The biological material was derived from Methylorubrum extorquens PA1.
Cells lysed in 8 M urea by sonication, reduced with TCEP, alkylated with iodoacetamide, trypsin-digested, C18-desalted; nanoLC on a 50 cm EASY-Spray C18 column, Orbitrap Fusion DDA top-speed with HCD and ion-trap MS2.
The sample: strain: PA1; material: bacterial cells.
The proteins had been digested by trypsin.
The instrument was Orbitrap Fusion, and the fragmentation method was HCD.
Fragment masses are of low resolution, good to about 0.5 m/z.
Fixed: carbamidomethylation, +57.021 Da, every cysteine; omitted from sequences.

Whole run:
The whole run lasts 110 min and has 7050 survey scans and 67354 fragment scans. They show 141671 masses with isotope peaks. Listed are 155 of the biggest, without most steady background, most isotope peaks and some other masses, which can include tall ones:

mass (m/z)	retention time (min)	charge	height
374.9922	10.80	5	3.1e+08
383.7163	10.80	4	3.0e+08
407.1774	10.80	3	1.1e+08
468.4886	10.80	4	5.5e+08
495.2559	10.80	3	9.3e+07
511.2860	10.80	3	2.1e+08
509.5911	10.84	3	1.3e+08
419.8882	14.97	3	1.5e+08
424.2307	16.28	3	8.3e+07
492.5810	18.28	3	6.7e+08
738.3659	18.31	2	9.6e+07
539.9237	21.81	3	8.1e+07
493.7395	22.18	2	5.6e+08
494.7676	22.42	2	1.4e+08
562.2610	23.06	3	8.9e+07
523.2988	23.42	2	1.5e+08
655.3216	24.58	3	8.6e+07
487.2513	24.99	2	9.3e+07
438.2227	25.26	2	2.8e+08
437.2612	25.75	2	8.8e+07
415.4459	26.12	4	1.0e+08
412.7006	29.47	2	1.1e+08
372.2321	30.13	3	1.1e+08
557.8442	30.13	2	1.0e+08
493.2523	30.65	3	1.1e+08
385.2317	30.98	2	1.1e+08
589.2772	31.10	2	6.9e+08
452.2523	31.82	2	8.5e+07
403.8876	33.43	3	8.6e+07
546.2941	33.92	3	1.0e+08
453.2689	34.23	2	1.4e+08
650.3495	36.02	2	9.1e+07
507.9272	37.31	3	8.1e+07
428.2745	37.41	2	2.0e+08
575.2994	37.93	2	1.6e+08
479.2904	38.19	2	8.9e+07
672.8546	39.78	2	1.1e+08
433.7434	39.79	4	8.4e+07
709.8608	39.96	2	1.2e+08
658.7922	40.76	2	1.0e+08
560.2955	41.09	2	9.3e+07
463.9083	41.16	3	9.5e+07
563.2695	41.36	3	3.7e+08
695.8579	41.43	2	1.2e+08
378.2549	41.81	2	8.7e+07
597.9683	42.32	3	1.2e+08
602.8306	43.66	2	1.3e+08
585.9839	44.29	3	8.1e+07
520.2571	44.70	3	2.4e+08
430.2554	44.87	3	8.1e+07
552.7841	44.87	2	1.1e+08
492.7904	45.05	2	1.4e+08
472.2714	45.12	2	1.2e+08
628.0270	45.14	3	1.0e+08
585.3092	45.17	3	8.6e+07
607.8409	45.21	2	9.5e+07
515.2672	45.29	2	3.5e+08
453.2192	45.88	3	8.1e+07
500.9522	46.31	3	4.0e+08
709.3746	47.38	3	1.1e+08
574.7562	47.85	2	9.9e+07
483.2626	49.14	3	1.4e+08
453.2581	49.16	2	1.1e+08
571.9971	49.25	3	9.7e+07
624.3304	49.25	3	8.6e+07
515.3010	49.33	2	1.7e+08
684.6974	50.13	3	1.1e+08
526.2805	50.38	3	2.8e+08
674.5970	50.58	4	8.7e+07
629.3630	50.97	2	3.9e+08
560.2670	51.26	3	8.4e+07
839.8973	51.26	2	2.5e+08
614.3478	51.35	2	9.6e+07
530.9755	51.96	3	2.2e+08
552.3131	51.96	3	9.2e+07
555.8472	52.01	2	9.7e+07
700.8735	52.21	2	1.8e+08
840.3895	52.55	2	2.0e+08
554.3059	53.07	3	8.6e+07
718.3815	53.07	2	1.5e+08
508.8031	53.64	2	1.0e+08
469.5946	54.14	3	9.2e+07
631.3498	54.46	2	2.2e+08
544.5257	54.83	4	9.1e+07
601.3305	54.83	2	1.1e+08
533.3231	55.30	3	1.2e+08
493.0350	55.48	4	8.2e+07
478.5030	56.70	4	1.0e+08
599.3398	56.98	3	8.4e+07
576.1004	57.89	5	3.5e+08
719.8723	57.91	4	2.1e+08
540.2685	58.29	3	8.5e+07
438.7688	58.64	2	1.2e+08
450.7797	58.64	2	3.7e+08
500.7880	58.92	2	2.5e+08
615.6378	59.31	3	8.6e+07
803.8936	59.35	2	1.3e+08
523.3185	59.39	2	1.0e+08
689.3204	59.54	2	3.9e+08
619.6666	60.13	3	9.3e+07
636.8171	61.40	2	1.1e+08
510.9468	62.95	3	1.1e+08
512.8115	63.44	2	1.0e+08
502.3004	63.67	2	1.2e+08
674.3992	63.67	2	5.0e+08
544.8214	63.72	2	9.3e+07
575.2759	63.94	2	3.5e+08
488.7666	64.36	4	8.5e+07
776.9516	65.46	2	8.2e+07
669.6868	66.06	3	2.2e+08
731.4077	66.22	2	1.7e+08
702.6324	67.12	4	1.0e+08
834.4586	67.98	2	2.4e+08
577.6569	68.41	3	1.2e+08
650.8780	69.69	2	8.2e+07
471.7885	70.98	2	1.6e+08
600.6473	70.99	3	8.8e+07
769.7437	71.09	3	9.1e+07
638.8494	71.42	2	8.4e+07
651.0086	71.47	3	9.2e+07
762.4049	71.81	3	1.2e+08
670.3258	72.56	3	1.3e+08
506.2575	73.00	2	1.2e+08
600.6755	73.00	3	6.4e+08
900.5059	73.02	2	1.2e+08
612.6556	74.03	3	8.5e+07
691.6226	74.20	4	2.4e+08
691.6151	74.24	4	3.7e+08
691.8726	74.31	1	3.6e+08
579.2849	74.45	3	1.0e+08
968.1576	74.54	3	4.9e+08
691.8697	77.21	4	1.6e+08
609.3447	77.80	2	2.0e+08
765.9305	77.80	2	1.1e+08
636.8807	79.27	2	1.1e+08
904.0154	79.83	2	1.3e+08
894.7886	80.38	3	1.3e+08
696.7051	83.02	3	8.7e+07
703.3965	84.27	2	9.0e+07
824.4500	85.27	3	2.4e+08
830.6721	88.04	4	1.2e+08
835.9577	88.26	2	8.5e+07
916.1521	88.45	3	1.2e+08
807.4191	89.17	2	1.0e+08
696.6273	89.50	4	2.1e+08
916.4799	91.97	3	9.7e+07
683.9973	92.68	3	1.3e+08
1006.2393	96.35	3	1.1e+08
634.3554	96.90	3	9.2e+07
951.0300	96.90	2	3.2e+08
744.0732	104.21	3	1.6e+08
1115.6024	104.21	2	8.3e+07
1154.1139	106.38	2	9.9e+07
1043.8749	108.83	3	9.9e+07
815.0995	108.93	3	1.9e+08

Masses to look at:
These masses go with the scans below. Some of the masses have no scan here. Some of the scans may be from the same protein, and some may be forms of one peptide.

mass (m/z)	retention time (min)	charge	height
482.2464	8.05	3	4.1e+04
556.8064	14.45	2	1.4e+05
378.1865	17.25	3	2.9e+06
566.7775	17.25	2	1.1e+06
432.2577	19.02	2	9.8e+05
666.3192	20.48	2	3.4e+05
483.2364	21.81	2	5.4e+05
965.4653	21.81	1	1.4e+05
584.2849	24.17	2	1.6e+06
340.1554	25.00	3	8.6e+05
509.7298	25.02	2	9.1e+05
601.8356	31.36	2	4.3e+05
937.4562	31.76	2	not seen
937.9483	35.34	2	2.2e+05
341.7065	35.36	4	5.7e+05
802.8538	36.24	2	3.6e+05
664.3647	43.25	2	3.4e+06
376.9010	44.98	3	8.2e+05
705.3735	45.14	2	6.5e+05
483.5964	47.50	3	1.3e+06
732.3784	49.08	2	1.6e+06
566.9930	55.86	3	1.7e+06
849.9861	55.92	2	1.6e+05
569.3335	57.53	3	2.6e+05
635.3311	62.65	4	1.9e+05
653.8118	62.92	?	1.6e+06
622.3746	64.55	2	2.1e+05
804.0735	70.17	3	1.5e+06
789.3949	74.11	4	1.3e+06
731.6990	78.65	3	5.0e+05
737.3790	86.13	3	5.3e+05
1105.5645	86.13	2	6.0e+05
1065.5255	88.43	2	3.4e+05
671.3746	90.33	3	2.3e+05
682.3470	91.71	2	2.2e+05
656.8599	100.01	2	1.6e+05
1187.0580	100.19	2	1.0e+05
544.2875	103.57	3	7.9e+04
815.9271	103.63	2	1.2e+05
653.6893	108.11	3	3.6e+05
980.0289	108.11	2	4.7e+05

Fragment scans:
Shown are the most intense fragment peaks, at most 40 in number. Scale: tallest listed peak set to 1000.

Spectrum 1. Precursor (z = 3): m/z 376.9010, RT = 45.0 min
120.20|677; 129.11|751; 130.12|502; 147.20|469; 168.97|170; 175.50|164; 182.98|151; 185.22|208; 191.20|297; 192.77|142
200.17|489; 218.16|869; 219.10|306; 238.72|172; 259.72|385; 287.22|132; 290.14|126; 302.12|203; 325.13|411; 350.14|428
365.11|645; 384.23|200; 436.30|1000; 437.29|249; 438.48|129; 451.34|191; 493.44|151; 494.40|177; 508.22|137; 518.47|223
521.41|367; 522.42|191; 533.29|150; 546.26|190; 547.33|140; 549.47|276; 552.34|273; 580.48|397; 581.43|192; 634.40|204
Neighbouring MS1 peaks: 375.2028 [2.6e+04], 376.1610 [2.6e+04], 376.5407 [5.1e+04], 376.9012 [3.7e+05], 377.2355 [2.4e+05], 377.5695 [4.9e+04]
Sequence: NLRPVLAFAK, 99%
Source protein: AprI/Inh family metalloprotease inhibitor (KEC54_25145, A0AAX3WE25, Methylorubrum extorquens)
Annotated peaks: Imm-F (120.20), y1-H2O (129.11), y1 (147.20), b3 2+ (192.77), a2 or y2-H2O (200.17), y2 (218.16), y6 2+ (325.13), y3 (365.11), b3 (384.23), y4 (436.30), y4 isotope (437.29), y8 2+ (451.34), y9 2+ (508.22), y5 (549.47), b5 (580.48), b5 isotope (581.43)

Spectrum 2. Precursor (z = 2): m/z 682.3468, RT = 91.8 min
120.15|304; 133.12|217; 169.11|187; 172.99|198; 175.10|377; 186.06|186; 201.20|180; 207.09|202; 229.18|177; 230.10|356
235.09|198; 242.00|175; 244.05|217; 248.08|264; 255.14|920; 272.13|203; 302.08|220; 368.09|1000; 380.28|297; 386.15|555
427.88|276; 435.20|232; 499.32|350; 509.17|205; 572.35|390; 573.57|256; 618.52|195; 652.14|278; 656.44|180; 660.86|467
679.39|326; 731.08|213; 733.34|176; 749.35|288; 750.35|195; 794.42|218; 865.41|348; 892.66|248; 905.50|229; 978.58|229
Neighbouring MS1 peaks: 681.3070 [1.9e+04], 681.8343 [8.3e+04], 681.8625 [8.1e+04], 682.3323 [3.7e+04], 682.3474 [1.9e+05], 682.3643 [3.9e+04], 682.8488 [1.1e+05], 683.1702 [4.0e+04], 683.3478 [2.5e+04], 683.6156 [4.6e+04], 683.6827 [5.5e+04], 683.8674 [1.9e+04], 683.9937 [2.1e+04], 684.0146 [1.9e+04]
Sequence: [Carbamyl]-AASLLADKVGFDN, 85%
Source protein: Iron ABC transporter substrate-binding protein (BK022_05470, A0A1S1PBS0, Methylorubrum extorquens)
Annotated peaks: Imm-F (120.15), y1 (133.12), b2-NH3 (169.11), b2 (186.06), y2-H2O (230.10), y2 (248.08), b3-H2O (255.14), b4 (386.15), y4-NH3 (435.20), b5 (499.32), y6 (679.39), y7 (794.42), y8 (865.41), y9 (978.58)

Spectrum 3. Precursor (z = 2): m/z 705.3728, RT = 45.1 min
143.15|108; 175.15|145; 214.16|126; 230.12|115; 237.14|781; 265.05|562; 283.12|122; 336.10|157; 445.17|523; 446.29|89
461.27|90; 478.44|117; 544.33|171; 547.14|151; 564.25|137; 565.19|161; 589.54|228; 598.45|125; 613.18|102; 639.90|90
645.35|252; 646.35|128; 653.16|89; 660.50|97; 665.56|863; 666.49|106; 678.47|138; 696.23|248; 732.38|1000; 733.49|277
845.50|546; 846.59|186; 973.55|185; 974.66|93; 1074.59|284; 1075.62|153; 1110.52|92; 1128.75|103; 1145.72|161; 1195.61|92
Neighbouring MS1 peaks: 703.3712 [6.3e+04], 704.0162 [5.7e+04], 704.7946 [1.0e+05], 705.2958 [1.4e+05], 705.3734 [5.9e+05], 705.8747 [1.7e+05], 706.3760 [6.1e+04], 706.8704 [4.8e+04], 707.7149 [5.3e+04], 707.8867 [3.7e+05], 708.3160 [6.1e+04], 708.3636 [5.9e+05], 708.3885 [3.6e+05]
Sequence: TYATQLSTVGNVR, 99%
Source protein: Decarboxylase, Thiamine pyrophosphate-requiring (TK0001_3364, A0A2N9ARM2, Methylorubrum extorquens)
Annotated peaks: y1 (175.15), a2 (237.14), b2 (265.05), b3 (336.10), y4 (445.17), y4 isotope (446.29), y9-H2O 2+ (478.44), y5 (544.33), b5 (565.19), y6 (645.35), y6 isotope (646.35), b6 (678.47), precursor-H2O 2+ (696.23), y7 (732.38), y7 isotope (733.49), y8 (845.50), y8 isotope (846.59), y9 (973.55), y9 isotope (974.66), y10 (1074.59), y10 isotope (1075.62), y11 (1145.72)

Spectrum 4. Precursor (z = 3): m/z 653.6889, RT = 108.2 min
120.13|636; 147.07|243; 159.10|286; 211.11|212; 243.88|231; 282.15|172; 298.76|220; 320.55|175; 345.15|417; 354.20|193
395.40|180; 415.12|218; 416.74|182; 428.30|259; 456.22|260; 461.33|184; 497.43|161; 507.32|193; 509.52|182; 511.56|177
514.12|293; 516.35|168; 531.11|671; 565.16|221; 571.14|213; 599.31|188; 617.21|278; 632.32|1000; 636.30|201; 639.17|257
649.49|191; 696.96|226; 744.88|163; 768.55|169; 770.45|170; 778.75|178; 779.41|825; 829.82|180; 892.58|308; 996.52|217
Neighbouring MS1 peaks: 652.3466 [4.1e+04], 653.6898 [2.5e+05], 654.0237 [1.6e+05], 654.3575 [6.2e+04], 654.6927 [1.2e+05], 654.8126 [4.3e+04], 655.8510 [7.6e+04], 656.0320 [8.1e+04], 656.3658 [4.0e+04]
Sequence: ALPLMAGIGGWLFTGEGLR, 90%
Source protein: AprI/Inh family metalloprotease inhibitor (KEC54_25145, A0AAX3WE25, Methylorubrum extorquens)
Annotated peaks: Imm-F (120.13), Imm-W (159.10), b3 (282.15), y3 (345.15), b4 (395.40), y4-H2O (456.22), y5 (531.11), y6 (632.32), b7-H2O (636.30), y7 (779.41), y8 (892.58)

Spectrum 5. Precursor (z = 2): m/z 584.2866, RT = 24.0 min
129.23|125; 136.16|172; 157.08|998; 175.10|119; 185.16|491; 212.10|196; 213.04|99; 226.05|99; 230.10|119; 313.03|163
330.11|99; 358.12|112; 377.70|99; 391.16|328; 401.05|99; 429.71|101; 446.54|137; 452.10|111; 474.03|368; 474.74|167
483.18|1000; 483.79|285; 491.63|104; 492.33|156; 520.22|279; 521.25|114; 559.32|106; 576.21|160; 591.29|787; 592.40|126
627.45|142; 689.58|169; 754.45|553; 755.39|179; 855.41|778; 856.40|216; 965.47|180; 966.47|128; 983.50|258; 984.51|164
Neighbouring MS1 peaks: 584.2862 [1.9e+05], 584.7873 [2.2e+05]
Sequence: AIQTYAESER, 99%
Source protein: Methionine aminopeptidase (map, A0AAX3WL70, Methylorubrum extorquens)
Annotated peaks: Imm-Y (136.16), a2 or y1-H2O (157.08), y1 (175.10), b2 (185.16), y6 2+ (377.70), y3 (391.16), y8 2+ (492.33), y4 (520.22), y4 isotope (521.25), b5-H2O (559.32), y5 (591.29), y5 isotope (592.40), y6 (754.45), y6 isotope (755.39), y7 (855.41), y7 isotope (856.40), y8-H2O or a9 (965.47), y8 (983.50), y8 isotope (984.51)

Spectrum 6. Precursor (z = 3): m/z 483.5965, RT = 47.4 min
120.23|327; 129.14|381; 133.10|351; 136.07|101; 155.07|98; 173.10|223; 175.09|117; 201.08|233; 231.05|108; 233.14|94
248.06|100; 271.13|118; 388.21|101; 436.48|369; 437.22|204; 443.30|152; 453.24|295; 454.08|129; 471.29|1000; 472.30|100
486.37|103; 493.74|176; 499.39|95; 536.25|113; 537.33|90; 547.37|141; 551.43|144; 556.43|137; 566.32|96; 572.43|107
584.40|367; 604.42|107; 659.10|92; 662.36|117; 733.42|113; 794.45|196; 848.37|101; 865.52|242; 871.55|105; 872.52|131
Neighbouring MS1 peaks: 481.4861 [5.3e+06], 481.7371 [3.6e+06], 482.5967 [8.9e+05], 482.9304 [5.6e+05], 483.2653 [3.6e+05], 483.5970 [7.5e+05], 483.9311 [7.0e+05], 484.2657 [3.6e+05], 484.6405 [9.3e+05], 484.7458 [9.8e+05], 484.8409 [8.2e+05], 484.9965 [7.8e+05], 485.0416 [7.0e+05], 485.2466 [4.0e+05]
Relative to scan 2, the neutral mass is about 85.09 Da heavier. The peaks in common include scan 2's y1, y2, y7 and y8. Shifted by that mass: scan 2's b2 to 271.13 (b3 here), b4 to 471.29 (b5 here), b5 to 584.40 (b6 here).
Sequence: KAASLLADKVGFDN, 99%
Source protein: Iron ABC transporter substrate-binding protein (BK022_05470, A0A1S1PBS0, Methylorubrum extorquens)
Annotated peaks: Imm-F (120.23), y1 (133.10), b3 2+ (136.07), y2-NH3 (231.05), y2 (248.06), b3 (271.13), a5 (443.30), b5-H2O (453.24), b5 (471.29), b5 isotope (472.30), b10 2+ (499.39), y5 (551.43), a6 (556.43), b6-H2O (566.32), b6 (584.40), b13 2+ (659.10), y6-NH3 (662.36), y7 (794.45), y8-NH3 (848.37), y8 (865.52)

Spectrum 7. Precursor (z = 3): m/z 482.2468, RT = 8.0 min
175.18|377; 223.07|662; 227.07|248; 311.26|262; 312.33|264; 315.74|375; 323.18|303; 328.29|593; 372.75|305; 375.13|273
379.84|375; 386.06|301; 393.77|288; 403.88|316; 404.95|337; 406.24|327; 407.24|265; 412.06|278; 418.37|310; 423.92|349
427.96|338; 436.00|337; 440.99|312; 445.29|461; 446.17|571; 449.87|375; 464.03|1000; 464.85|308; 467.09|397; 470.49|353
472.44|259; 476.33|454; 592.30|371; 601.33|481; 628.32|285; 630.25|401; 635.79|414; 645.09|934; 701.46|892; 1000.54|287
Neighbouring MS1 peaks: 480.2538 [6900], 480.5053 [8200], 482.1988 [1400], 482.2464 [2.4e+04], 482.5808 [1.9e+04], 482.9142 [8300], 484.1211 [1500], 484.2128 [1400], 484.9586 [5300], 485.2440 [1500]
Sequence: SREEQAVAEGGRR, 99%
Source protein: Methionine aminopeptidase (map, A0AAX3WL70, Methylorubrum extorquens)
Annotated peaks: y1 (175.18), b2-NH3 (227.07), y6 2+ (323.18), y7 2+ (372.75), y4 (445.29), y9 2+ (472.44), precursor-H2O 3+ (476.33), y11 2+ (601.33), y6-NH3 (628.32), b5 (630.25), b12 2+ (635.79), b6 (701.46), b9 (1000.54)

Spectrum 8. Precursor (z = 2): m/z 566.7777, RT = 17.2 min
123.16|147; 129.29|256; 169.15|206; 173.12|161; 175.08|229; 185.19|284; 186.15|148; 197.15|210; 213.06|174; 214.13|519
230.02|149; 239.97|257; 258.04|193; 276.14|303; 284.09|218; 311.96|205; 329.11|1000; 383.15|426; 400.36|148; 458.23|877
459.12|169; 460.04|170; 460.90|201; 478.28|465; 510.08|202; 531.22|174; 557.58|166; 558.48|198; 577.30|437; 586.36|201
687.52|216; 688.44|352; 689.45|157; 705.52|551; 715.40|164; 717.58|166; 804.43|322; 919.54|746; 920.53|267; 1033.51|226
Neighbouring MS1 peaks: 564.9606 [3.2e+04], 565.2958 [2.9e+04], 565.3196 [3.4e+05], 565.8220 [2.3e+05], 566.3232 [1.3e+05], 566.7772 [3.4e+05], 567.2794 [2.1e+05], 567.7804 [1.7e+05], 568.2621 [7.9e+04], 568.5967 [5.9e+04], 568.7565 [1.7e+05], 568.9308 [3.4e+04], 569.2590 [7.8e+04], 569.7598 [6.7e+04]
Sequence: VNDVQVSDEK, 99%
Source protein: Tyrosine--tRNA ligase (tyrS, A0AAX3W9T0, Methylorubrum extorquens)
Annotated peaks: b2-NH3 (197.15), b2 (214.13), y2 (276.14), b3 (329.11), y4 (478.28), y5 (577.30), y6 (705.52), y7 (804.43), y8 (919.54), y8 isotope (920.53), y9 (1033.51)

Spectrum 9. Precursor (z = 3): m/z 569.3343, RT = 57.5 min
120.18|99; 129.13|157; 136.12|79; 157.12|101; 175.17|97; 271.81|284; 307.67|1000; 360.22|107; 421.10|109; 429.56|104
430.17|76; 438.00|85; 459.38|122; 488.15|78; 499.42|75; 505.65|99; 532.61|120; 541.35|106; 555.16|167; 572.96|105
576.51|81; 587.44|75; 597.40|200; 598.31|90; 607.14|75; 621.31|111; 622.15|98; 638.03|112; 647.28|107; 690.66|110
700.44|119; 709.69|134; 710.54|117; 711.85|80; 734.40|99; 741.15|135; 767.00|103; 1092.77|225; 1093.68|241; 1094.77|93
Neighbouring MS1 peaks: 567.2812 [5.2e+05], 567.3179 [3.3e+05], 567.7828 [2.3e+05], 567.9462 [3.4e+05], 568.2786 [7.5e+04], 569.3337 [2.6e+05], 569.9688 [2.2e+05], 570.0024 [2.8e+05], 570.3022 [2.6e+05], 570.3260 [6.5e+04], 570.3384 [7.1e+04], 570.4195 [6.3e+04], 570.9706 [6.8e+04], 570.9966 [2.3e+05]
Sequence: WRRDPEIGVPLVLR, 99%
Source protein: AprI/Inh family metalloprotease inhibitor (KEC54_25145, A0AAX3WE25, Methylorubrum extorquens)
Annotated peaks: y1-H2O (157.12), y1 (175.17), b4 2+ (307.67), b6 2+ (421.10), b3 (499.42), b9 2+ (555.16), y5 (597.40), y5 isotope (598.31), y10 (1092.77)

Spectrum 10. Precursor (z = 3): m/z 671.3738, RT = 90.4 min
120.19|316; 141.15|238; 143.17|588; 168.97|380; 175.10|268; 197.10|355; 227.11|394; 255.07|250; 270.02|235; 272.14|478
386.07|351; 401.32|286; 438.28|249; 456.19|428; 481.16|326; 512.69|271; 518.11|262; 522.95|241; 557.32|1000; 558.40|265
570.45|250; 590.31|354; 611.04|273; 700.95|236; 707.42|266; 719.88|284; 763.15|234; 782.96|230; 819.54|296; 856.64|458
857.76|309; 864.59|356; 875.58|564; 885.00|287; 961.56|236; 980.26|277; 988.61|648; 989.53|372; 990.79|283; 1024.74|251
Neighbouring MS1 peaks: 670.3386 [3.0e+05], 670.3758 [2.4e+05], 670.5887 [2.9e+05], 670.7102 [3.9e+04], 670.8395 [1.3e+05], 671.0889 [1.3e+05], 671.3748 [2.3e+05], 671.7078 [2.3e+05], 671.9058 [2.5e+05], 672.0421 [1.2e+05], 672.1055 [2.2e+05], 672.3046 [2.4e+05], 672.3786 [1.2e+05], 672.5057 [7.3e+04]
Sequence: LSANRFDALPAWLTALPR, 90%
Source protein: Serine/threonine protein kinase (Mchl_3397, B7KUI8, Methylorubrum extorquens)
Annotated peaks: Imm-F (120.19), y1 (175.10), y2-NH3 or b3-NH3 (255.07), y2 or b3 (272.14), b4 (386.07), y4-H2O or b8 2+ (438.28), y4 (456.19), y9 2+ (512.69), y5 (557.32), y5 isotope (558.40), b13-NH3 2+ or b13-H2O 2+ (719.88), y7 (856.64), y7 isotope (857.76), b8 (875.58), b9 (988.61), b9 isotope (989.53), y9 (1024.74)

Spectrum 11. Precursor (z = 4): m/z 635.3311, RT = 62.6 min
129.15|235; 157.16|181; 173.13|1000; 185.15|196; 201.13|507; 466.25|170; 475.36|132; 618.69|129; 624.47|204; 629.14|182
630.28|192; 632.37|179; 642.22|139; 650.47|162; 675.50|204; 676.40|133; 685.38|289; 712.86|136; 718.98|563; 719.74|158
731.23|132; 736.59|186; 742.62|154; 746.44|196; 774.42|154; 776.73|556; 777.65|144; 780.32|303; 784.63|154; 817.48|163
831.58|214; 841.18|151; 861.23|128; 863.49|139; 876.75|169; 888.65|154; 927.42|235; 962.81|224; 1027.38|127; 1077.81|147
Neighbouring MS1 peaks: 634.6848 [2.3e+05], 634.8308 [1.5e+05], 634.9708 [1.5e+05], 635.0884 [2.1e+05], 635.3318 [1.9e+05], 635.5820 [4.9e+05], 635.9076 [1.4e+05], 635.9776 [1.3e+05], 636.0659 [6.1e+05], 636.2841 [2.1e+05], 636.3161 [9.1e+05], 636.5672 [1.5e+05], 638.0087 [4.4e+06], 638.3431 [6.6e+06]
Sequence: TVLATEATALMHGPDAAAAAAETARK, 99%
Source protein: Tyrosine--tRNA ligase (tyrS, A0AAX3W9T0, Methylorubrum extorquens)
Annotated peaks: y1-H2O (129.15), a2 (173.13), b2 (201.13), y4 (475.36), y19 3+ (618.69), y14 2+ (650.47), y6 (675.50), y21 3+ (685.38), y15 2+ or y22 3+ (718.98), y23 3+ (742.62), y7 (746.44), y24 3+ (780.32), y16 2+ (784.63), y8 (817.48), y17 2+ (841.18), y18 2+ (876.75), y9 (888.65), y19 2+ (927.42), y20 2+ (962.81), y21 2+ (1027.38), y22 2+ (1077.81)

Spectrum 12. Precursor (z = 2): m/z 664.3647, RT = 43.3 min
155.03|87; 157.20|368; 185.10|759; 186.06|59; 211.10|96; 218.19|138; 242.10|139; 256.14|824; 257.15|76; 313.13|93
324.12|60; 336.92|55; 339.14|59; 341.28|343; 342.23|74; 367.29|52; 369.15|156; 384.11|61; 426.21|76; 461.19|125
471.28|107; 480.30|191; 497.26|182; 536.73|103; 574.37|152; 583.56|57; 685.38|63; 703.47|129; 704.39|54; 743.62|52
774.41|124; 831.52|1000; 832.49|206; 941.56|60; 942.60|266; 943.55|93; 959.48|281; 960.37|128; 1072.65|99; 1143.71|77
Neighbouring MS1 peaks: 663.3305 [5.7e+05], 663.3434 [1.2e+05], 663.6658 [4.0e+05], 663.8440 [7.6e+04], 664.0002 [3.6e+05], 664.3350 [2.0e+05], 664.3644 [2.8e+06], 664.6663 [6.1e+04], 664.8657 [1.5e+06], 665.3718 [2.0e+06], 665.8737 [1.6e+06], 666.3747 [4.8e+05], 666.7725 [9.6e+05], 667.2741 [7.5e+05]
Sequence: LAALQGAEINEAK, 99%
Source protein: Tyrosine--tRNA ligase (tyrS, A0AAX3W9T0, Methylorubrum extorquens)
Annotated peaks: a2 (157.20), b2 (185.10), y2 (218.19), b3 (256.14), a4 (341.28), b4 (369.15), y4 (461.19), y9-H2O 2+ (471.28), b5-NH3 (480.30), b5 (497.26), y10 2+ (536.73), y5 (574.37), y6-H2O (685.38), y6 (703.47), y6 isotope (704.39), y7 (774.41), y8 (831.52), y8 isotope (832.49), y9-H2O (941.56), y9 (959.48), y9 isotope (960.37), y10 (1072.65), y11 (1143.71)

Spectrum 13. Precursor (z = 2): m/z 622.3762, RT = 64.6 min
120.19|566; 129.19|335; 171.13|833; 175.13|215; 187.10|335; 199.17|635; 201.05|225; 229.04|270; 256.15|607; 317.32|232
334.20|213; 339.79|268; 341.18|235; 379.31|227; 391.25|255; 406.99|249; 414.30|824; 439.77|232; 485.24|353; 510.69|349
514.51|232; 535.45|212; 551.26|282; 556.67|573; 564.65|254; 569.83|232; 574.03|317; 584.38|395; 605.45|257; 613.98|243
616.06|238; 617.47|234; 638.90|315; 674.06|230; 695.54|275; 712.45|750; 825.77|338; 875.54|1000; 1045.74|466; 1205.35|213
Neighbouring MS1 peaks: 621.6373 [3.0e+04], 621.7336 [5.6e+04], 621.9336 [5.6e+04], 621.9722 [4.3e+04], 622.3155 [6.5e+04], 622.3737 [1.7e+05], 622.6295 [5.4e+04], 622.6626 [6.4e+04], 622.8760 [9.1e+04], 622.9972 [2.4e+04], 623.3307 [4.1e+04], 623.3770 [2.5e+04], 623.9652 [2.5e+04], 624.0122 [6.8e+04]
Sequence: VVGLYGVAAPGLK, 99%
Source protein: Thermonuclease family protein (KEC54_12435, A0AAX3WNL9, Methylorubrum extorquens)
Annotated peaks: y1-H2O (129.19), a2 (171.13), b2 (199.17), b3 (256.15), y3 (317.32), y4 (414.30), y5 (485.24), y8 (712.45), y9 (875.54), y11 (1045.74)

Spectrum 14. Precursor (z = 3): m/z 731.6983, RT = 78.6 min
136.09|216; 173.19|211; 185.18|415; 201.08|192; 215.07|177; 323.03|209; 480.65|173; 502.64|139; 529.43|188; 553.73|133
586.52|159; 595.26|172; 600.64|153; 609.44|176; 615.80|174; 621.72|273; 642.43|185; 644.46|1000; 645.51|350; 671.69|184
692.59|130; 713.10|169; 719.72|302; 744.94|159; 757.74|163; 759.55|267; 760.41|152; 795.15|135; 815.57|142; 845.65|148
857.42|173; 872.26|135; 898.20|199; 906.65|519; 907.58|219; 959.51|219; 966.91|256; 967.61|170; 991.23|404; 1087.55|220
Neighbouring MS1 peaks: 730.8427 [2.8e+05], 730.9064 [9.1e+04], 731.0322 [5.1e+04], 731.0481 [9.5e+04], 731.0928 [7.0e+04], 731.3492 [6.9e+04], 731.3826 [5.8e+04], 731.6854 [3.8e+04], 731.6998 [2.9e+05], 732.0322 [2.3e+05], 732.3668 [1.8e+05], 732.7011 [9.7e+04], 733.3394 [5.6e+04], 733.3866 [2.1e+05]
Sequence: VLADCRDSGITVFDPVSWR, 90%
Source protein: AprI/Inh family metalloprotease inhibitor (KEC54_25145, A0AAX3WE25, Methylorubrum extorquens)
Annotated peaks: a2 (185.18), y5 2+ (323.03), y4-H2O (529.43), y9 2+ (553.73), b11 2+ (595.26), y5 (644.46), y5 isotope (645.51), y6 (759.55), y6 isotope (760.41), y15 2+ (898.20), y7 (906.65), y7 isotope (907.58), y17 2+ (991.23), b10 (1087.55)

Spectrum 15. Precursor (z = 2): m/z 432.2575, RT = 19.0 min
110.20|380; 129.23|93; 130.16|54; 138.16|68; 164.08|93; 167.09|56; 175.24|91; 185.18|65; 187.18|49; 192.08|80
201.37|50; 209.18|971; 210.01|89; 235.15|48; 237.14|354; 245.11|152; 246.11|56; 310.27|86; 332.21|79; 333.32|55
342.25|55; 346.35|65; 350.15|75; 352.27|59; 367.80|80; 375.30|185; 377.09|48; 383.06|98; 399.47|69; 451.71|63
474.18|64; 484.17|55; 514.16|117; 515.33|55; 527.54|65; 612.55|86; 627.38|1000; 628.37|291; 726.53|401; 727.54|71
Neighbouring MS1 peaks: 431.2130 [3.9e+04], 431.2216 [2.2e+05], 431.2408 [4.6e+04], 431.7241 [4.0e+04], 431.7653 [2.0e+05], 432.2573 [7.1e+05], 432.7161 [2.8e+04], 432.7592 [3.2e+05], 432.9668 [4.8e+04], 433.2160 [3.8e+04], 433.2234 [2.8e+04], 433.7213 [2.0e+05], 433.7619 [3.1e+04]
Sequence: HVLLRPE, 98%
Source protein: Tyrosine--tRNA ligase (tyrS, A0AAX3W9T0, Methylorubrum extorquens)
Annotated peaks: a2 (209.18), b2 (237.14), y2 (245.11), b5 2+ (310.27), b3-H2O (332.21), b3 (350.15), y4 (514.16), y5 (627.38), y5 isotope (628.37), y6 (726.53), y6 isotope (727.54)

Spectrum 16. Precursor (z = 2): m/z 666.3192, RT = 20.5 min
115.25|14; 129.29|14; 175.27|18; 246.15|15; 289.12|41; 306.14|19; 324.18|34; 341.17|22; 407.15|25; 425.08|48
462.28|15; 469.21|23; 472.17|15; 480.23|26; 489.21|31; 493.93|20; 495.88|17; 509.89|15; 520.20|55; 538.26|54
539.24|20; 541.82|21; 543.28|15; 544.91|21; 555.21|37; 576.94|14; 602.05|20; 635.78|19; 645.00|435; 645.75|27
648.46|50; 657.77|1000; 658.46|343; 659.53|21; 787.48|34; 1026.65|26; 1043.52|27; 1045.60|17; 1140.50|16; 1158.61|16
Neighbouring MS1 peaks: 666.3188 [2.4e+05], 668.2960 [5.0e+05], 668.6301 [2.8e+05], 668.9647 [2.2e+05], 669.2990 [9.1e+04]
Sequence: [Carbamyl]-SREEQAVAEGGR, 60%
Source protein: Methionine aminopeptidase (map, A0AAX3WL70, Methylorubrum extorquens), if the peptide is right
Annotated peaks: y3 (289.12), y5 (489.21), y8 (787.48), b9-NH3 (1026.65), b9 (1043.52)

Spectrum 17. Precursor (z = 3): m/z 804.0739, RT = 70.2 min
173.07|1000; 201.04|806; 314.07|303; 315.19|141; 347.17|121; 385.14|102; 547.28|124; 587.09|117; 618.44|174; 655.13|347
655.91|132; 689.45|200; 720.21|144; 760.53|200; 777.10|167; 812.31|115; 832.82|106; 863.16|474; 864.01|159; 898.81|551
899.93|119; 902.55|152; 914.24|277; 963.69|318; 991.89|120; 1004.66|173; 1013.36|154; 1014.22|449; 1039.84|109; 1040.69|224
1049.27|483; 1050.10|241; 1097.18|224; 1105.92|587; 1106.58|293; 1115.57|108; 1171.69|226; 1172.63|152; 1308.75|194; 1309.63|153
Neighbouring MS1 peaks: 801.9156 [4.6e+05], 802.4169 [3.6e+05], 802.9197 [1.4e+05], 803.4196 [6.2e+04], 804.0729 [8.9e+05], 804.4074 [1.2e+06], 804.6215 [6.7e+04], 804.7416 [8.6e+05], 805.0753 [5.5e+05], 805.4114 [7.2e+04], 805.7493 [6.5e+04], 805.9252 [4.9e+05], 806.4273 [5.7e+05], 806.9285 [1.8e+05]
Compared with scan 11, this peptide measures about 128.10 Da lighter. Shifted by that mass: that scan's y4 to 347.17 (y3 here), y6 to 547.28 (y5 here), y7 to 618.44 (y6 here), y8 to 689.45 (y7 here), y9 to 760.53 (y8 here).
Sequence: TVLATEATALMHGPDAAAAAAETAR, 99%
Source protein: Tyrosine--tRNA ligase (tyrS, A0AAX3W9T0, Methylorubrum extorquens)
Annotated peaks: y3 (347.17), y5 (547.28), y6 (618.44), y14 2+ (655.13), y7 (689.45), y8 (760.53), y16 2+ (777.10), y17 2+ (812.31), y18 2+ (863.16), y19 2+ (898.81), y10 (902.55), y21-H2O 2+ (1004.66), y22 2+ (1049.27), y23 2+ (1105.92), y13 (1171.69), y13 isotope (1172.63), y14 (1308.75), y14 isotope (1309.63)

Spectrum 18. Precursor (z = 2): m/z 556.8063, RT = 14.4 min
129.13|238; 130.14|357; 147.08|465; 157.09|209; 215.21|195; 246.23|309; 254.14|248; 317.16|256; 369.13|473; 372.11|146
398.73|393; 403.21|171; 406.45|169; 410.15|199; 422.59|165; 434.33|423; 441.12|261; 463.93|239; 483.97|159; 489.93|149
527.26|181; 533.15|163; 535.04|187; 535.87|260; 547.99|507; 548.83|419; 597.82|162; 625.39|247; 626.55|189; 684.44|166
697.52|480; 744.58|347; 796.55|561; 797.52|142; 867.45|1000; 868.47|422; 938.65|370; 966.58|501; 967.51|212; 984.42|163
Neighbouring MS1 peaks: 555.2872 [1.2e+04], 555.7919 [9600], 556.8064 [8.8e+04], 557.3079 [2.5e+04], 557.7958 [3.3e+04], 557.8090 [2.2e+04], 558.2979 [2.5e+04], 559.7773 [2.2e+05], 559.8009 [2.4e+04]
Sequence: RPDGEAAVAVK, 99%
Source protein: Serine/threonine protein kinase (Mchl_3397, B7KUI8, Methylorubrum extorquens)
Annotated peaks: a1 or y1-H2O (129.13), y1 (147.08), y2 (246.23), b2 (254.14), y3 (317.16), b3 (369.13), b8 2+ (398.73), b9 2+ (434.33), b10 2+ (483.97), a5 (527.26), precursor-H2O 2+ (547.99), b7 (697.52), y8 (744.58), b8 (796.55), b8 isotope (797.52), b9 (867.45), b9 isotope (868.47), b10 (966.58), b10 isotope (967.51)

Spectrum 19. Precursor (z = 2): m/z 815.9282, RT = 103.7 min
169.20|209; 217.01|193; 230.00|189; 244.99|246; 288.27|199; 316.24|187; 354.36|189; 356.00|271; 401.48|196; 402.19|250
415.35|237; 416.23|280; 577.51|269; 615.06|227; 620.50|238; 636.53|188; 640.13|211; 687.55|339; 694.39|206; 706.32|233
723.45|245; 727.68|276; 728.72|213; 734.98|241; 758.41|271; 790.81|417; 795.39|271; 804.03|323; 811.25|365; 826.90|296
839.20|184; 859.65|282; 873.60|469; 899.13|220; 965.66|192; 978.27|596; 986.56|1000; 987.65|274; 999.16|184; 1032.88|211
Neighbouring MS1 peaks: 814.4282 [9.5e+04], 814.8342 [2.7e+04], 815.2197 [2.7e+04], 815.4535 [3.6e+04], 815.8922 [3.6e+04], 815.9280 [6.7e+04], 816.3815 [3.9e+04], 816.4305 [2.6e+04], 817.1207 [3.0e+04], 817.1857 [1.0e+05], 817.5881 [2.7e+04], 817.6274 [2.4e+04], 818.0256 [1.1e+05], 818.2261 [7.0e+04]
Sequence: LMTDAILDAAAEIAGR, 90%
Source protein: Alpha/beta fold hydrolase (KEC54_23905, A0AAX3WEM2, Methylorubrum extorquens)
Annotated peaks: a2 (217.01), b2 (244.99), y4 (416.23), y7 (687.55), b7 or y8 (758.41), y9 (873.60), y10 (986.56), y10 isotope (987.65)

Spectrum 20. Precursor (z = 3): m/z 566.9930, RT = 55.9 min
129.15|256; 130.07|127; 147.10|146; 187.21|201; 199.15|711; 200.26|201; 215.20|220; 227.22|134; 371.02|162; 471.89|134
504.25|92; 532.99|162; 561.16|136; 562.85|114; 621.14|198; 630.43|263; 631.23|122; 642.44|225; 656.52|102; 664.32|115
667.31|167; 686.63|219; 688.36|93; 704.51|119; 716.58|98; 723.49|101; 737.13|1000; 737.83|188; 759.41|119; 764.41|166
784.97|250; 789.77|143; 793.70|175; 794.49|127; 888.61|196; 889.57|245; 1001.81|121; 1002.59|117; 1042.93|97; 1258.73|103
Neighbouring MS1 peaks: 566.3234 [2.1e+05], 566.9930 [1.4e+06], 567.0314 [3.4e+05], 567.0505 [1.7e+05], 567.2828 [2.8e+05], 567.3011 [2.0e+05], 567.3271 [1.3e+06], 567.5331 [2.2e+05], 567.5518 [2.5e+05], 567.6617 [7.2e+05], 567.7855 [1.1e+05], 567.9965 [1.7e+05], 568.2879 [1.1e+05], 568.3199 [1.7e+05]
Sequence: ILTLEQIEANKEGIK, 99%
Source protein: Tyrosine--tRNA ligase (tyrS, A0AAX3W9T0, Methylorubrum extorquens)
Annotated peaks: y1-H2O (129.15), y1 (147.10), a2 (199.15), b2 (227.22), precursor-H2O 3+ (561.16), y12 2+ (686.63), y6 (688.36), y13 2+ (737.13), y7 (759.41), y14 2+ (793.70), y8 (888.61), y9 (1001.81), y11 (1258.73)

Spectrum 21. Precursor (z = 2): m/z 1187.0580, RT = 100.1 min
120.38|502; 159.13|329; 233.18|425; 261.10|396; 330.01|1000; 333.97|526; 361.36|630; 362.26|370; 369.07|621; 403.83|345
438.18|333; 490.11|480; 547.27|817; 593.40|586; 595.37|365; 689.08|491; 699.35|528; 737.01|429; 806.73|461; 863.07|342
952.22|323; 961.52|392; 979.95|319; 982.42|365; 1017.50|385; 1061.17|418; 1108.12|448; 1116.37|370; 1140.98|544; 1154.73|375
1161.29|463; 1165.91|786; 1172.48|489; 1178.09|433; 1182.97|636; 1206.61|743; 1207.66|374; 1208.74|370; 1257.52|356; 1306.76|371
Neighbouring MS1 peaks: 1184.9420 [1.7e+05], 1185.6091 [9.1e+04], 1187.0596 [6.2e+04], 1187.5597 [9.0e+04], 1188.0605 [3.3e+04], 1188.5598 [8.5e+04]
Sequence: FLSFGESGN[Deamidated]GAVMVDNAEWLTK, 40% / FLSFGESGNGAVMVDN[Deamidated]AEWLTK, 15%
Source protein: Tyrosine--tRNA ligase (tyrS, A0AAX3W9T0, Methylorubrum extorquens), if the peptide is right
Annotated peaks (first sequence): Imm-W (159.13), a2 (233.18), b2 (261.10), y3 (361.36), y4 (547.27), y12 2+ (689.08), precursor-H2O 2+ (1178.09), y10 (1206.61), y10 isotope (1207.66)

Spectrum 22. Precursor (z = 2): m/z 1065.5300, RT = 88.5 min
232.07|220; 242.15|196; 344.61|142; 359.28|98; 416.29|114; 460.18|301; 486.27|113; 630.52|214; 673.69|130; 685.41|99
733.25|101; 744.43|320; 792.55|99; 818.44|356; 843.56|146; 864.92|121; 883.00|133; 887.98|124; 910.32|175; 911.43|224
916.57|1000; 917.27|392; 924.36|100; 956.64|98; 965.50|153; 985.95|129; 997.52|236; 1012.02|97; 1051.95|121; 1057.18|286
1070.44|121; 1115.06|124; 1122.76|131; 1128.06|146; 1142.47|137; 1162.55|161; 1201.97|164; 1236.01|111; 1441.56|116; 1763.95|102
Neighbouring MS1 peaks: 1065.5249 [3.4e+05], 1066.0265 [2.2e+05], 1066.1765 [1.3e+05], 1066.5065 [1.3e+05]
Sequence: LQMGGSDQWGNIVNGIDLGR, 90%
Source protein: Tyrosine--tRNA ligase (tyrS, A0AAX3W9T0, Methylorubrum extorquens)
Annotated peaks: y2 (232.07), b2 (242.15), y4 (460.18), y6 (630.52), y7 (744.43), y8 (843.56), y9 (956.64), y10 (1070.44), y13 (1441.56)

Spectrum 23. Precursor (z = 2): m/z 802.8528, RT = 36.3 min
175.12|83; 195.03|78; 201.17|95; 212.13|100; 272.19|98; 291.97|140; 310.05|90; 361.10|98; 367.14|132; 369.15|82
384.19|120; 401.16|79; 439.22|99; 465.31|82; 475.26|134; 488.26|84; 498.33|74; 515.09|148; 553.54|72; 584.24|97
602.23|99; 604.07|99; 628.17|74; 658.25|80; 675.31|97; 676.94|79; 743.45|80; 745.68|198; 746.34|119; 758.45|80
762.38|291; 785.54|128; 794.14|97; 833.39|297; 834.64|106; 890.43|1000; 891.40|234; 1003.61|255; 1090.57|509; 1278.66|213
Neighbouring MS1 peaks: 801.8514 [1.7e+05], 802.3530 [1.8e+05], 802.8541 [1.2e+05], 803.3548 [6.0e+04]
Sequence: NPDGMSLGASAENGER, 99%
Source protein: AprI/Inh family metalloprotease inhibitor (KEC54_25145, A0AAX3WE25, Methylorubrum extorquens)
Annotated peaks: y1 (175.12), b2-NH3 (195.03), b2 (212.13), b3-NH3 (310.05), y3 (361.10), b4-NH3 (367.14), b4 (384.19), y4 (475.26), b5-NH3 (498.33), b5 (515.09), b6-H2O (584.24), b6 (602.23), y6-NH3 (658.25), y6 (675.31), y7 (762.38), precursor-H2O 2+ (794.14), y8 (833.39), y9 (890.43), y9 isotope (891.40), y10 (1003.61), y11 (1090.57), y13 (1278.66)

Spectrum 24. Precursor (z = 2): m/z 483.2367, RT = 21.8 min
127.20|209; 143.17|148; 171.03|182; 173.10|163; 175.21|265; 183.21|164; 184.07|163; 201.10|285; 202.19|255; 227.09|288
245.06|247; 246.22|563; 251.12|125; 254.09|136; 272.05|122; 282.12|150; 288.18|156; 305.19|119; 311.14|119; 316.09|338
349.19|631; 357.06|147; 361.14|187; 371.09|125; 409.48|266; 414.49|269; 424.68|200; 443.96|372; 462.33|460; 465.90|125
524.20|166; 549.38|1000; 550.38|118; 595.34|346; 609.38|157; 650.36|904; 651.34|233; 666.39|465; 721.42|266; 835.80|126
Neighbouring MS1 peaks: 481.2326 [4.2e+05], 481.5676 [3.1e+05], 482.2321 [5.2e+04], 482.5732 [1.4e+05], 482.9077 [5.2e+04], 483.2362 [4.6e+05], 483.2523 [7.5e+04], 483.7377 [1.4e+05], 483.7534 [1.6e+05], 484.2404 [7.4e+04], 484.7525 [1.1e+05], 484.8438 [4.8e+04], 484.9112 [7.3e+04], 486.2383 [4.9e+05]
Sequence: EAVAAYDAR, 98%
Source protein: Decarboxylase, Thiamine pyrophosphate-requiring (TK0001_3364, A0A2N9ARM2, Methylorubrum extorquens)
Annotated peaks: a2 (173.10), y1 (175.21), b2-H2O (183.21), b2 (201.10), y2 (246.22), b3-H2O (282.12), y3 (361.14), y4 (524.20), y5 (595.34), y6 (666.39)

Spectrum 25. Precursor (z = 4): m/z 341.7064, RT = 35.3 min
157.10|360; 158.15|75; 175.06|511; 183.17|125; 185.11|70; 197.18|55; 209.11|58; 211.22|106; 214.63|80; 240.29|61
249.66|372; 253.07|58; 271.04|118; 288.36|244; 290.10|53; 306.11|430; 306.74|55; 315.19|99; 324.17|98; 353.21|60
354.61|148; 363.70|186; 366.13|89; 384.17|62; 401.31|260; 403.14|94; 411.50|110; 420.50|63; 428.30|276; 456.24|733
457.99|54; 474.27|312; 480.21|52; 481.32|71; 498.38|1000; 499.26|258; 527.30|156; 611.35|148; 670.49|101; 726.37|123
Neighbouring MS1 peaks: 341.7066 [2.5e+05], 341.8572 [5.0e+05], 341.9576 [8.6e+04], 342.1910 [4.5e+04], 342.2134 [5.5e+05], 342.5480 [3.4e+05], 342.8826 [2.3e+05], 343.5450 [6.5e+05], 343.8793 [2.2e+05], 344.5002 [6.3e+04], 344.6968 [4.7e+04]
Against scan 9, this peptide measures about 342.18 Da lighter. Shared peaks include scan 9's y1. Shifted by that mass, divided by the ion's charge: scan 9's b6 2+ to 249.66 (b4 2+ here), b9 2+ to 384.17 (b7 2+ here).
Sequence: RDPEIGVPLVLR, 99%
Source protein: AprI/Inh family metalloprotease inhibitor (KEC54_25145, A0AAX3WE25, Methylorubrum extorquens)
Annotated peaks: y1-H2O (157.10), y1 (175.06), b4 2+ (249.66), y2 (288.36), b5 2+ (306.11), b7 2+ (384.17), b4-NH3 (481.32), b4 or y9 2+ (498.38), b5 (611.35)

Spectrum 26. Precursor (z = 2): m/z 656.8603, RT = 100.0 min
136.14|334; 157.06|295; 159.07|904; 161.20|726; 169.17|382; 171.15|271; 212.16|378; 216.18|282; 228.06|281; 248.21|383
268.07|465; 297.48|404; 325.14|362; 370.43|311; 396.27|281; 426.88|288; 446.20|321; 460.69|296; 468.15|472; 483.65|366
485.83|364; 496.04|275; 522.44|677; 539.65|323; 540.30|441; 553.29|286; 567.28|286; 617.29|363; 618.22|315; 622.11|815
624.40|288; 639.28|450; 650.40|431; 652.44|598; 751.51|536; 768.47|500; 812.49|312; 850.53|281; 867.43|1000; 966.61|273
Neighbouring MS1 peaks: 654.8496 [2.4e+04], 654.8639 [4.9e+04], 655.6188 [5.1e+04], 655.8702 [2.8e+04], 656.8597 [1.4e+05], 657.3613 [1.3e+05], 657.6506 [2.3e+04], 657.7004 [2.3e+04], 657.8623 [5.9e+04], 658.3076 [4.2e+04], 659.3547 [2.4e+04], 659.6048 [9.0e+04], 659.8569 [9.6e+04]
Sequence: SGAPNLVEVVVSAA, 99%
Source protein: Decarboxylase, Thiamine pyrophosphate-requiring (TK0001_3364, A0A2N9ARM2, Methylorubrum extorquens)
Annotated peaks: y2 (161.20), b3 (216.18), y3 (248.21), y5 (446.20), b6 (540.30), b7 (639.28), b8 (768.47), b9-NH3 (850.53), b9 (867.43), b10 (966.61)

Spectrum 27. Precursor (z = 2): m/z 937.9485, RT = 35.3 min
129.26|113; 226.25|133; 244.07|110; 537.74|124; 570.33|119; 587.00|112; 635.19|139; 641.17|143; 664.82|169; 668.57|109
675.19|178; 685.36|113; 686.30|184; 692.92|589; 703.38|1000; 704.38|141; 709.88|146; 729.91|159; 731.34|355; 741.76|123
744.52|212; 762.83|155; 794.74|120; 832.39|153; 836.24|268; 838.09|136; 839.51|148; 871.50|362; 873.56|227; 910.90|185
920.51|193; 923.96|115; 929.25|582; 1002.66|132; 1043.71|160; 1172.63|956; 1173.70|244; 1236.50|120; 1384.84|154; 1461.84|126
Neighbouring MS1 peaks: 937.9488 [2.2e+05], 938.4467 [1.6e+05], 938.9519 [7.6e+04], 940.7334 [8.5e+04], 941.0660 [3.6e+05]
Sequence: GLDQPKPHGLETN[Deamidated]GPQAD, 80%
Source protein: Methionine aminopeptidase (map, A0AAX3WL70, Methylorubrum extorquens), if the peptide is right
Annotated peaks: y11 2+ (570.33), b11 2+ (587.00), y7-H2O (685.36), y7-NH3 (686.30), y7 (703.38), y7 isotope (704.38), y14 2+ (731.34), y8 (832.39), b16 2+ (836.24), b17 2+ (871.50), b8 (873.56), precursor-H2O 2+ (929.25), y10 (1002.66), b10 (1043.71), b11 (1172.63), b11 isotope (1173.70), y12 (1236.50), y14 (1461.84)

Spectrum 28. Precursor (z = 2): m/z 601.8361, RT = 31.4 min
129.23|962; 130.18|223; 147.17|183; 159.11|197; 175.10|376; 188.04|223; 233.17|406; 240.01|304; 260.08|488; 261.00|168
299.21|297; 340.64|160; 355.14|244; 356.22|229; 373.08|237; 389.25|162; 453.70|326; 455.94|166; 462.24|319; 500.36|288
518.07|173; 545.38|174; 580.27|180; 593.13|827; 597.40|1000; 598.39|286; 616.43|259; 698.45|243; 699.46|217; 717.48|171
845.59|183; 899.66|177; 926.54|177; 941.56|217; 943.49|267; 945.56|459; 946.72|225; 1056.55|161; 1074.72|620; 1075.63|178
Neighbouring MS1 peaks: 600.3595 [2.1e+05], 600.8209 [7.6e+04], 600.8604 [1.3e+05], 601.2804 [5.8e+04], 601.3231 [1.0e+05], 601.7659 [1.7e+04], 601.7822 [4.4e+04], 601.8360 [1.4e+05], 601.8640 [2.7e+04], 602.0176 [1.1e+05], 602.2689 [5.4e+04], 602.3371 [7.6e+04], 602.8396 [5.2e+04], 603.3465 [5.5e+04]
Sequence: KEDLTAEGVIK, 99%
Source protein: a variant or close relative of Tyrosine--tRNA ligase (tyrS, A0AAX3W9T0, Methylorubrum extorquens)
Annotated peaks: y1-H2O (129.23), y1 (147.17), b2-H2O (240.01), y2 (260.08), b3-H2O (355.14), b3 (373.08), y5 (545.38), precursor-H2O 2+ (593.13), y6 (616.43), y7 (717.48), b9-NH3 (926.54), b9 (943.49), y9 (945.56), y9 isotope (946.72), b10 (1056.55), y10 (1074.72), y10 isotope (1075.63)

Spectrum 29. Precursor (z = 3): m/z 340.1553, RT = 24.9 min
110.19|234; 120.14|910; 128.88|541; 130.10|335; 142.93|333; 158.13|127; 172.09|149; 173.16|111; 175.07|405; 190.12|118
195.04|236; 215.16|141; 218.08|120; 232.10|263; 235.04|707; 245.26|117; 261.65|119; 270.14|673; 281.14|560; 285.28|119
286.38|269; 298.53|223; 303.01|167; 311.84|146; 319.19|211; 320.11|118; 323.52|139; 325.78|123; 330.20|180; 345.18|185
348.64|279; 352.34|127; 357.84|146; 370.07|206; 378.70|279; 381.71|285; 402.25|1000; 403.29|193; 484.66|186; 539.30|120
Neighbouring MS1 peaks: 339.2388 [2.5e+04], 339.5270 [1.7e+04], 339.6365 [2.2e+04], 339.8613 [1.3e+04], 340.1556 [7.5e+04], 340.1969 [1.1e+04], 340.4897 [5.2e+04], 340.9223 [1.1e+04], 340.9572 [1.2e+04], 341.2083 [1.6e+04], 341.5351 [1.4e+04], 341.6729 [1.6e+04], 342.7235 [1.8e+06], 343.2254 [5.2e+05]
Sequence: DFCGHGLGR, 99%
Source protein: Methionine aminopeptidase (map, A0AAX3WL70, Methylorubrum extorquens)
Annotated peaks: Imm-H (110.19), Imm-F (120.14), y1 (175.07), y2 (232.10), a2 (235.04), y5 2+ (270.14), y6 2+ (298.53), y3 (345.18), y7 2+ (378.70), y4 (402.25), y4 isotope (403.29), y5 (539.30)

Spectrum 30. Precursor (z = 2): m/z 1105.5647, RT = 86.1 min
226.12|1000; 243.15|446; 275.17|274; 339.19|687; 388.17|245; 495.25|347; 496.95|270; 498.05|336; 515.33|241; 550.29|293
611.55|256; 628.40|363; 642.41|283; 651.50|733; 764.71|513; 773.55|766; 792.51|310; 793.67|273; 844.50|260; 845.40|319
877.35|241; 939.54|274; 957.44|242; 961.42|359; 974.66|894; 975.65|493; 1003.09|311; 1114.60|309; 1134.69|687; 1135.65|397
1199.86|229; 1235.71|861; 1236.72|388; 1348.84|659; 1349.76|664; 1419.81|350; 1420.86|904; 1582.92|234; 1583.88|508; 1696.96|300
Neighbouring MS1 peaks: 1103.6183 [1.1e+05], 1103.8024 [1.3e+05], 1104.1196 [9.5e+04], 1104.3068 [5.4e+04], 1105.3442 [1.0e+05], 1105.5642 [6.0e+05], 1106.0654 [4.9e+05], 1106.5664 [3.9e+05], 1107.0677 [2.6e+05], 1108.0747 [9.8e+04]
Sequence: MGTPQLYALTCPLLTTSSGAK, 99%
Source protein: Tyrosine--tRNA ligase (tyrS, A0AAX3W9T0, Methylorubrum extorquens)
Annotated peaks: y3 (275.17), b5 (515.33), y6 (550.29), b6-NH3 (611.55), b6 (628.40), y7 (651.50), y8 (764.71), b7-H2O (773.55), b8-H2O (844.50), b8-NH3 (845.40), y18 2+ (961.42), y10 (974.66), y11 (1134.69), y11 isotope (1135.65), y12 (1235.71), y13 (1348.84), y13 isotope (1349.76), y14 (1419.81), y15 (1582.92)

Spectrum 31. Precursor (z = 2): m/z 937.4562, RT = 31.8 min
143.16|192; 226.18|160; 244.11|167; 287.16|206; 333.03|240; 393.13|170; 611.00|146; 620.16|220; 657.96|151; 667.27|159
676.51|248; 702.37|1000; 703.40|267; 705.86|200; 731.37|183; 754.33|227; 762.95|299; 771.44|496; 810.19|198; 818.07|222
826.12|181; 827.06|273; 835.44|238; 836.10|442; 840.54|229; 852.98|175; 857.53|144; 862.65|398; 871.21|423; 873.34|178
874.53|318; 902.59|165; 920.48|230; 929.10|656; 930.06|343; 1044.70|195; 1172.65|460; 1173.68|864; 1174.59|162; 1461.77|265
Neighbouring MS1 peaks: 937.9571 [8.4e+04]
Sequence: GLDQPKPHGLETNGPQAD, 90%
Source protein: Methionine aminopeptidase (map, A0AAX3WL70, Methylorubrum extorquens)
Annotated peaks: a2 (143.16), y3 (333.03), y7 (702.37), y7 isotope (703.40), b15 2+ (771.44), b16 2+ (835.44), b17 2+ (871.21), b8 (873.34), b11 (1172.65)

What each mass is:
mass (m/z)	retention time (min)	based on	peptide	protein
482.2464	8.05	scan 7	SREEQAVAEGGRR	map
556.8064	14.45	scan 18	RPDGEAAVAVK	Serine/threonine protein kinase (B7KUI8)
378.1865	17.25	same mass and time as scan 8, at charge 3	VNDVQVSDEK	tyrS
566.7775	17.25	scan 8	VNDVQVSDEK	tyrS
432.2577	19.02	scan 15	HVLLRPE	tyrS
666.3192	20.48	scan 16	[Carbamyl]-SREEQAVAEGGR (uncertain)	map, if the peptide is right
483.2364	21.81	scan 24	EAVAAYDAR	Decarboxylase, Thiamine pyrophosphate-requiring (A0A2N9ARM2)
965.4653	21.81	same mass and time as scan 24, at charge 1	EAVAAYDAR	Decarboxylase, Thiamine pyrophosphate-requiring (A0A2N9ARM2)
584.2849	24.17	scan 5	AIQTYAESER	map
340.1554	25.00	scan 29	DFCGHGLGR	map
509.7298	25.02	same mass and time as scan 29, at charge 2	DFCGHGLGR	map
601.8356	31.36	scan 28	KEDLTAEGVIK	a variant or close relative of tyrS
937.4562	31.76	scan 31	GLDQPKPHGLETNGPQAD	map
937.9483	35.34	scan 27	GLDQPKPHGLETN[Deamidated]GPQAD (uncertain)	map, if the peptide is right
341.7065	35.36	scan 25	RDPEIGVPLVLR	AprI/Inh family metalloprotease inhibitor (A0AAX3WE25)
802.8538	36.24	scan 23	NPDGMSLGASAENGER	AprI/Inh family metalloprotease inhibitor (A0AAX3WE25)
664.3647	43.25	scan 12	LAALQGAEINEAK	tyrS
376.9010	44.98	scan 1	NLRPVLAFAK	AprI/Inh family metalloprotease inhibitor (A0AAX3WE25)
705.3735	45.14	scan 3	TYATQLSTVGNVR	Decarboxylase, Thiamine pyrophosphate-requiring (A0A2N9ARM2)
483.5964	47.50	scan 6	KAASLLADKVGFDN	Iron ABC transporter substrate-binding protein (A0A1S1PBS0)
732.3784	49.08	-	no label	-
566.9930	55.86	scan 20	ILTLEQIEANKEGIK	tyrS
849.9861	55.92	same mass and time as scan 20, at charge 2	ILTLEQIEANKEGIK	tyrS
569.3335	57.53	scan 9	WRRDPEIGVPLVLR	AprI/Inh family metalloprotease inhibitor (A0AAX3WE25)
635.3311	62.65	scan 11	TVLATEATALMHGPDAAAAAAETARK	tyrS
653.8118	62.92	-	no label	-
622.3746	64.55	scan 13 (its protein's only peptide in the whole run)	VVGLYGVAAPGLK	Thermonuclease family protein (A0AAX3WNL9) (rests on one peptide)
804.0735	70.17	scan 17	TVLATEATALMHGPDAAAAAAETAR	tyrS
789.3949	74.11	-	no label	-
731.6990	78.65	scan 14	VLADCRDSGITVFDPVSWR	AprI/Inh family metalloprotease inhibitor (A0AAX3WE25)
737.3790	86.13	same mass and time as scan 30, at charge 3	MGTPQLYALTCPLLTTSSGAK	tyrS
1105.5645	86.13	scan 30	MGTPQLYALTCPLLTTSSGAK	tyrS
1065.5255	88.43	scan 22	LQMGGSDQWGNIVNGIDLGR	tyrS
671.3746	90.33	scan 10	LSANRFDALPAWLTALPR	Serine/threonine protein kinase (B7KUI8)
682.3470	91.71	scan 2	[Carbamyl]-AASLLADKVGFDN	Iron ABC transporter substrate-binding protein (A0A1S1PBS0)
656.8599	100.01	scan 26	SGAPNLVEVVVSAA	Decarboxylase, Thiamine pyrophosphate-requiring (A0A2N9ARM2)
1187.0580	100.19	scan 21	FLSFGESGN[Deamidated]GAVMVDNAEWLTK (only a guess)	tyrS, if the peptide is right
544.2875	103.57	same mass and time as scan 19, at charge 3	LMTDAILDAAAEIAGR	Alpha/beta fold hydrolase (A0AAX3WEM2)
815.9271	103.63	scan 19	LMTDAILDAAAEIAGR	Alpha/beta fold hydrolase (A0AAX3WEM2)
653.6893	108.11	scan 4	ALPLMAGIGGWLFTGEGLR	AprI/Inh family metalloprotease inhibitor (A0AAX3WE25)
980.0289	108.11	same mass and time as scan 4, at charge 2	ALPLMAGIGGWLFTGEGLR	AprI/Inh family metalloprotease inhibitor (A0AAX3WE25)

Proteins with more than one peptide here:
- Scans 1, 4, 9, 14, 23 and 25: 6 peptides of AprI/Inh family metalloprotease inhibitor (KEC54_25145, A0AAX3WE25, Methylorubrum extorquens). These scans cover residues 112-130, 135-160, 242-260 and 286-299 of its 303 residues.
- Scans 2 and 6: 2 peptides of Iron ABC transporter substrate-binding protein (BK022_05470, A0A1S1PBS0, Methylorubrum extorquens). These scans cover residues 328-341 of its 341 residues.
- Scans 3, 24 and 26: 3 peptides of Decarboxylase, Thiamine pyrophosphate-requiring (TK0001_3364, A0A2N9ARM2, Methylorubrum extorquens). These scans cover residues 358-370, 397-405 and 590-603 of its 603 residues.
- Scans 5, 7, 29 and 31: 4 peptides of Methionine aminopeptidase (map, A0AAX3WL70, Methylorubrum extorquens). These scans cover residues 2-14, 165-174, 180-188 and 267-284 of its 284 residues. Scans 16 and 27 may belong here too.
- Scans 8, 11, 12, 15, 17, 20, 22, 28 and 30: 9 peptides of Tyrosine--tRNA ligase (tyrS, A0AAX3W9T0, Methylorubrum extorquens) or of its close relatives. Scan 21 may belong here too.
- Scans 10 and 18: 2 peptides of Serine/threonine protein kinase (Mchl_3397, B7KUI8, Methylorubrum extorquens). These scans cover residues 162-179 and 228-238 of its 444 residues.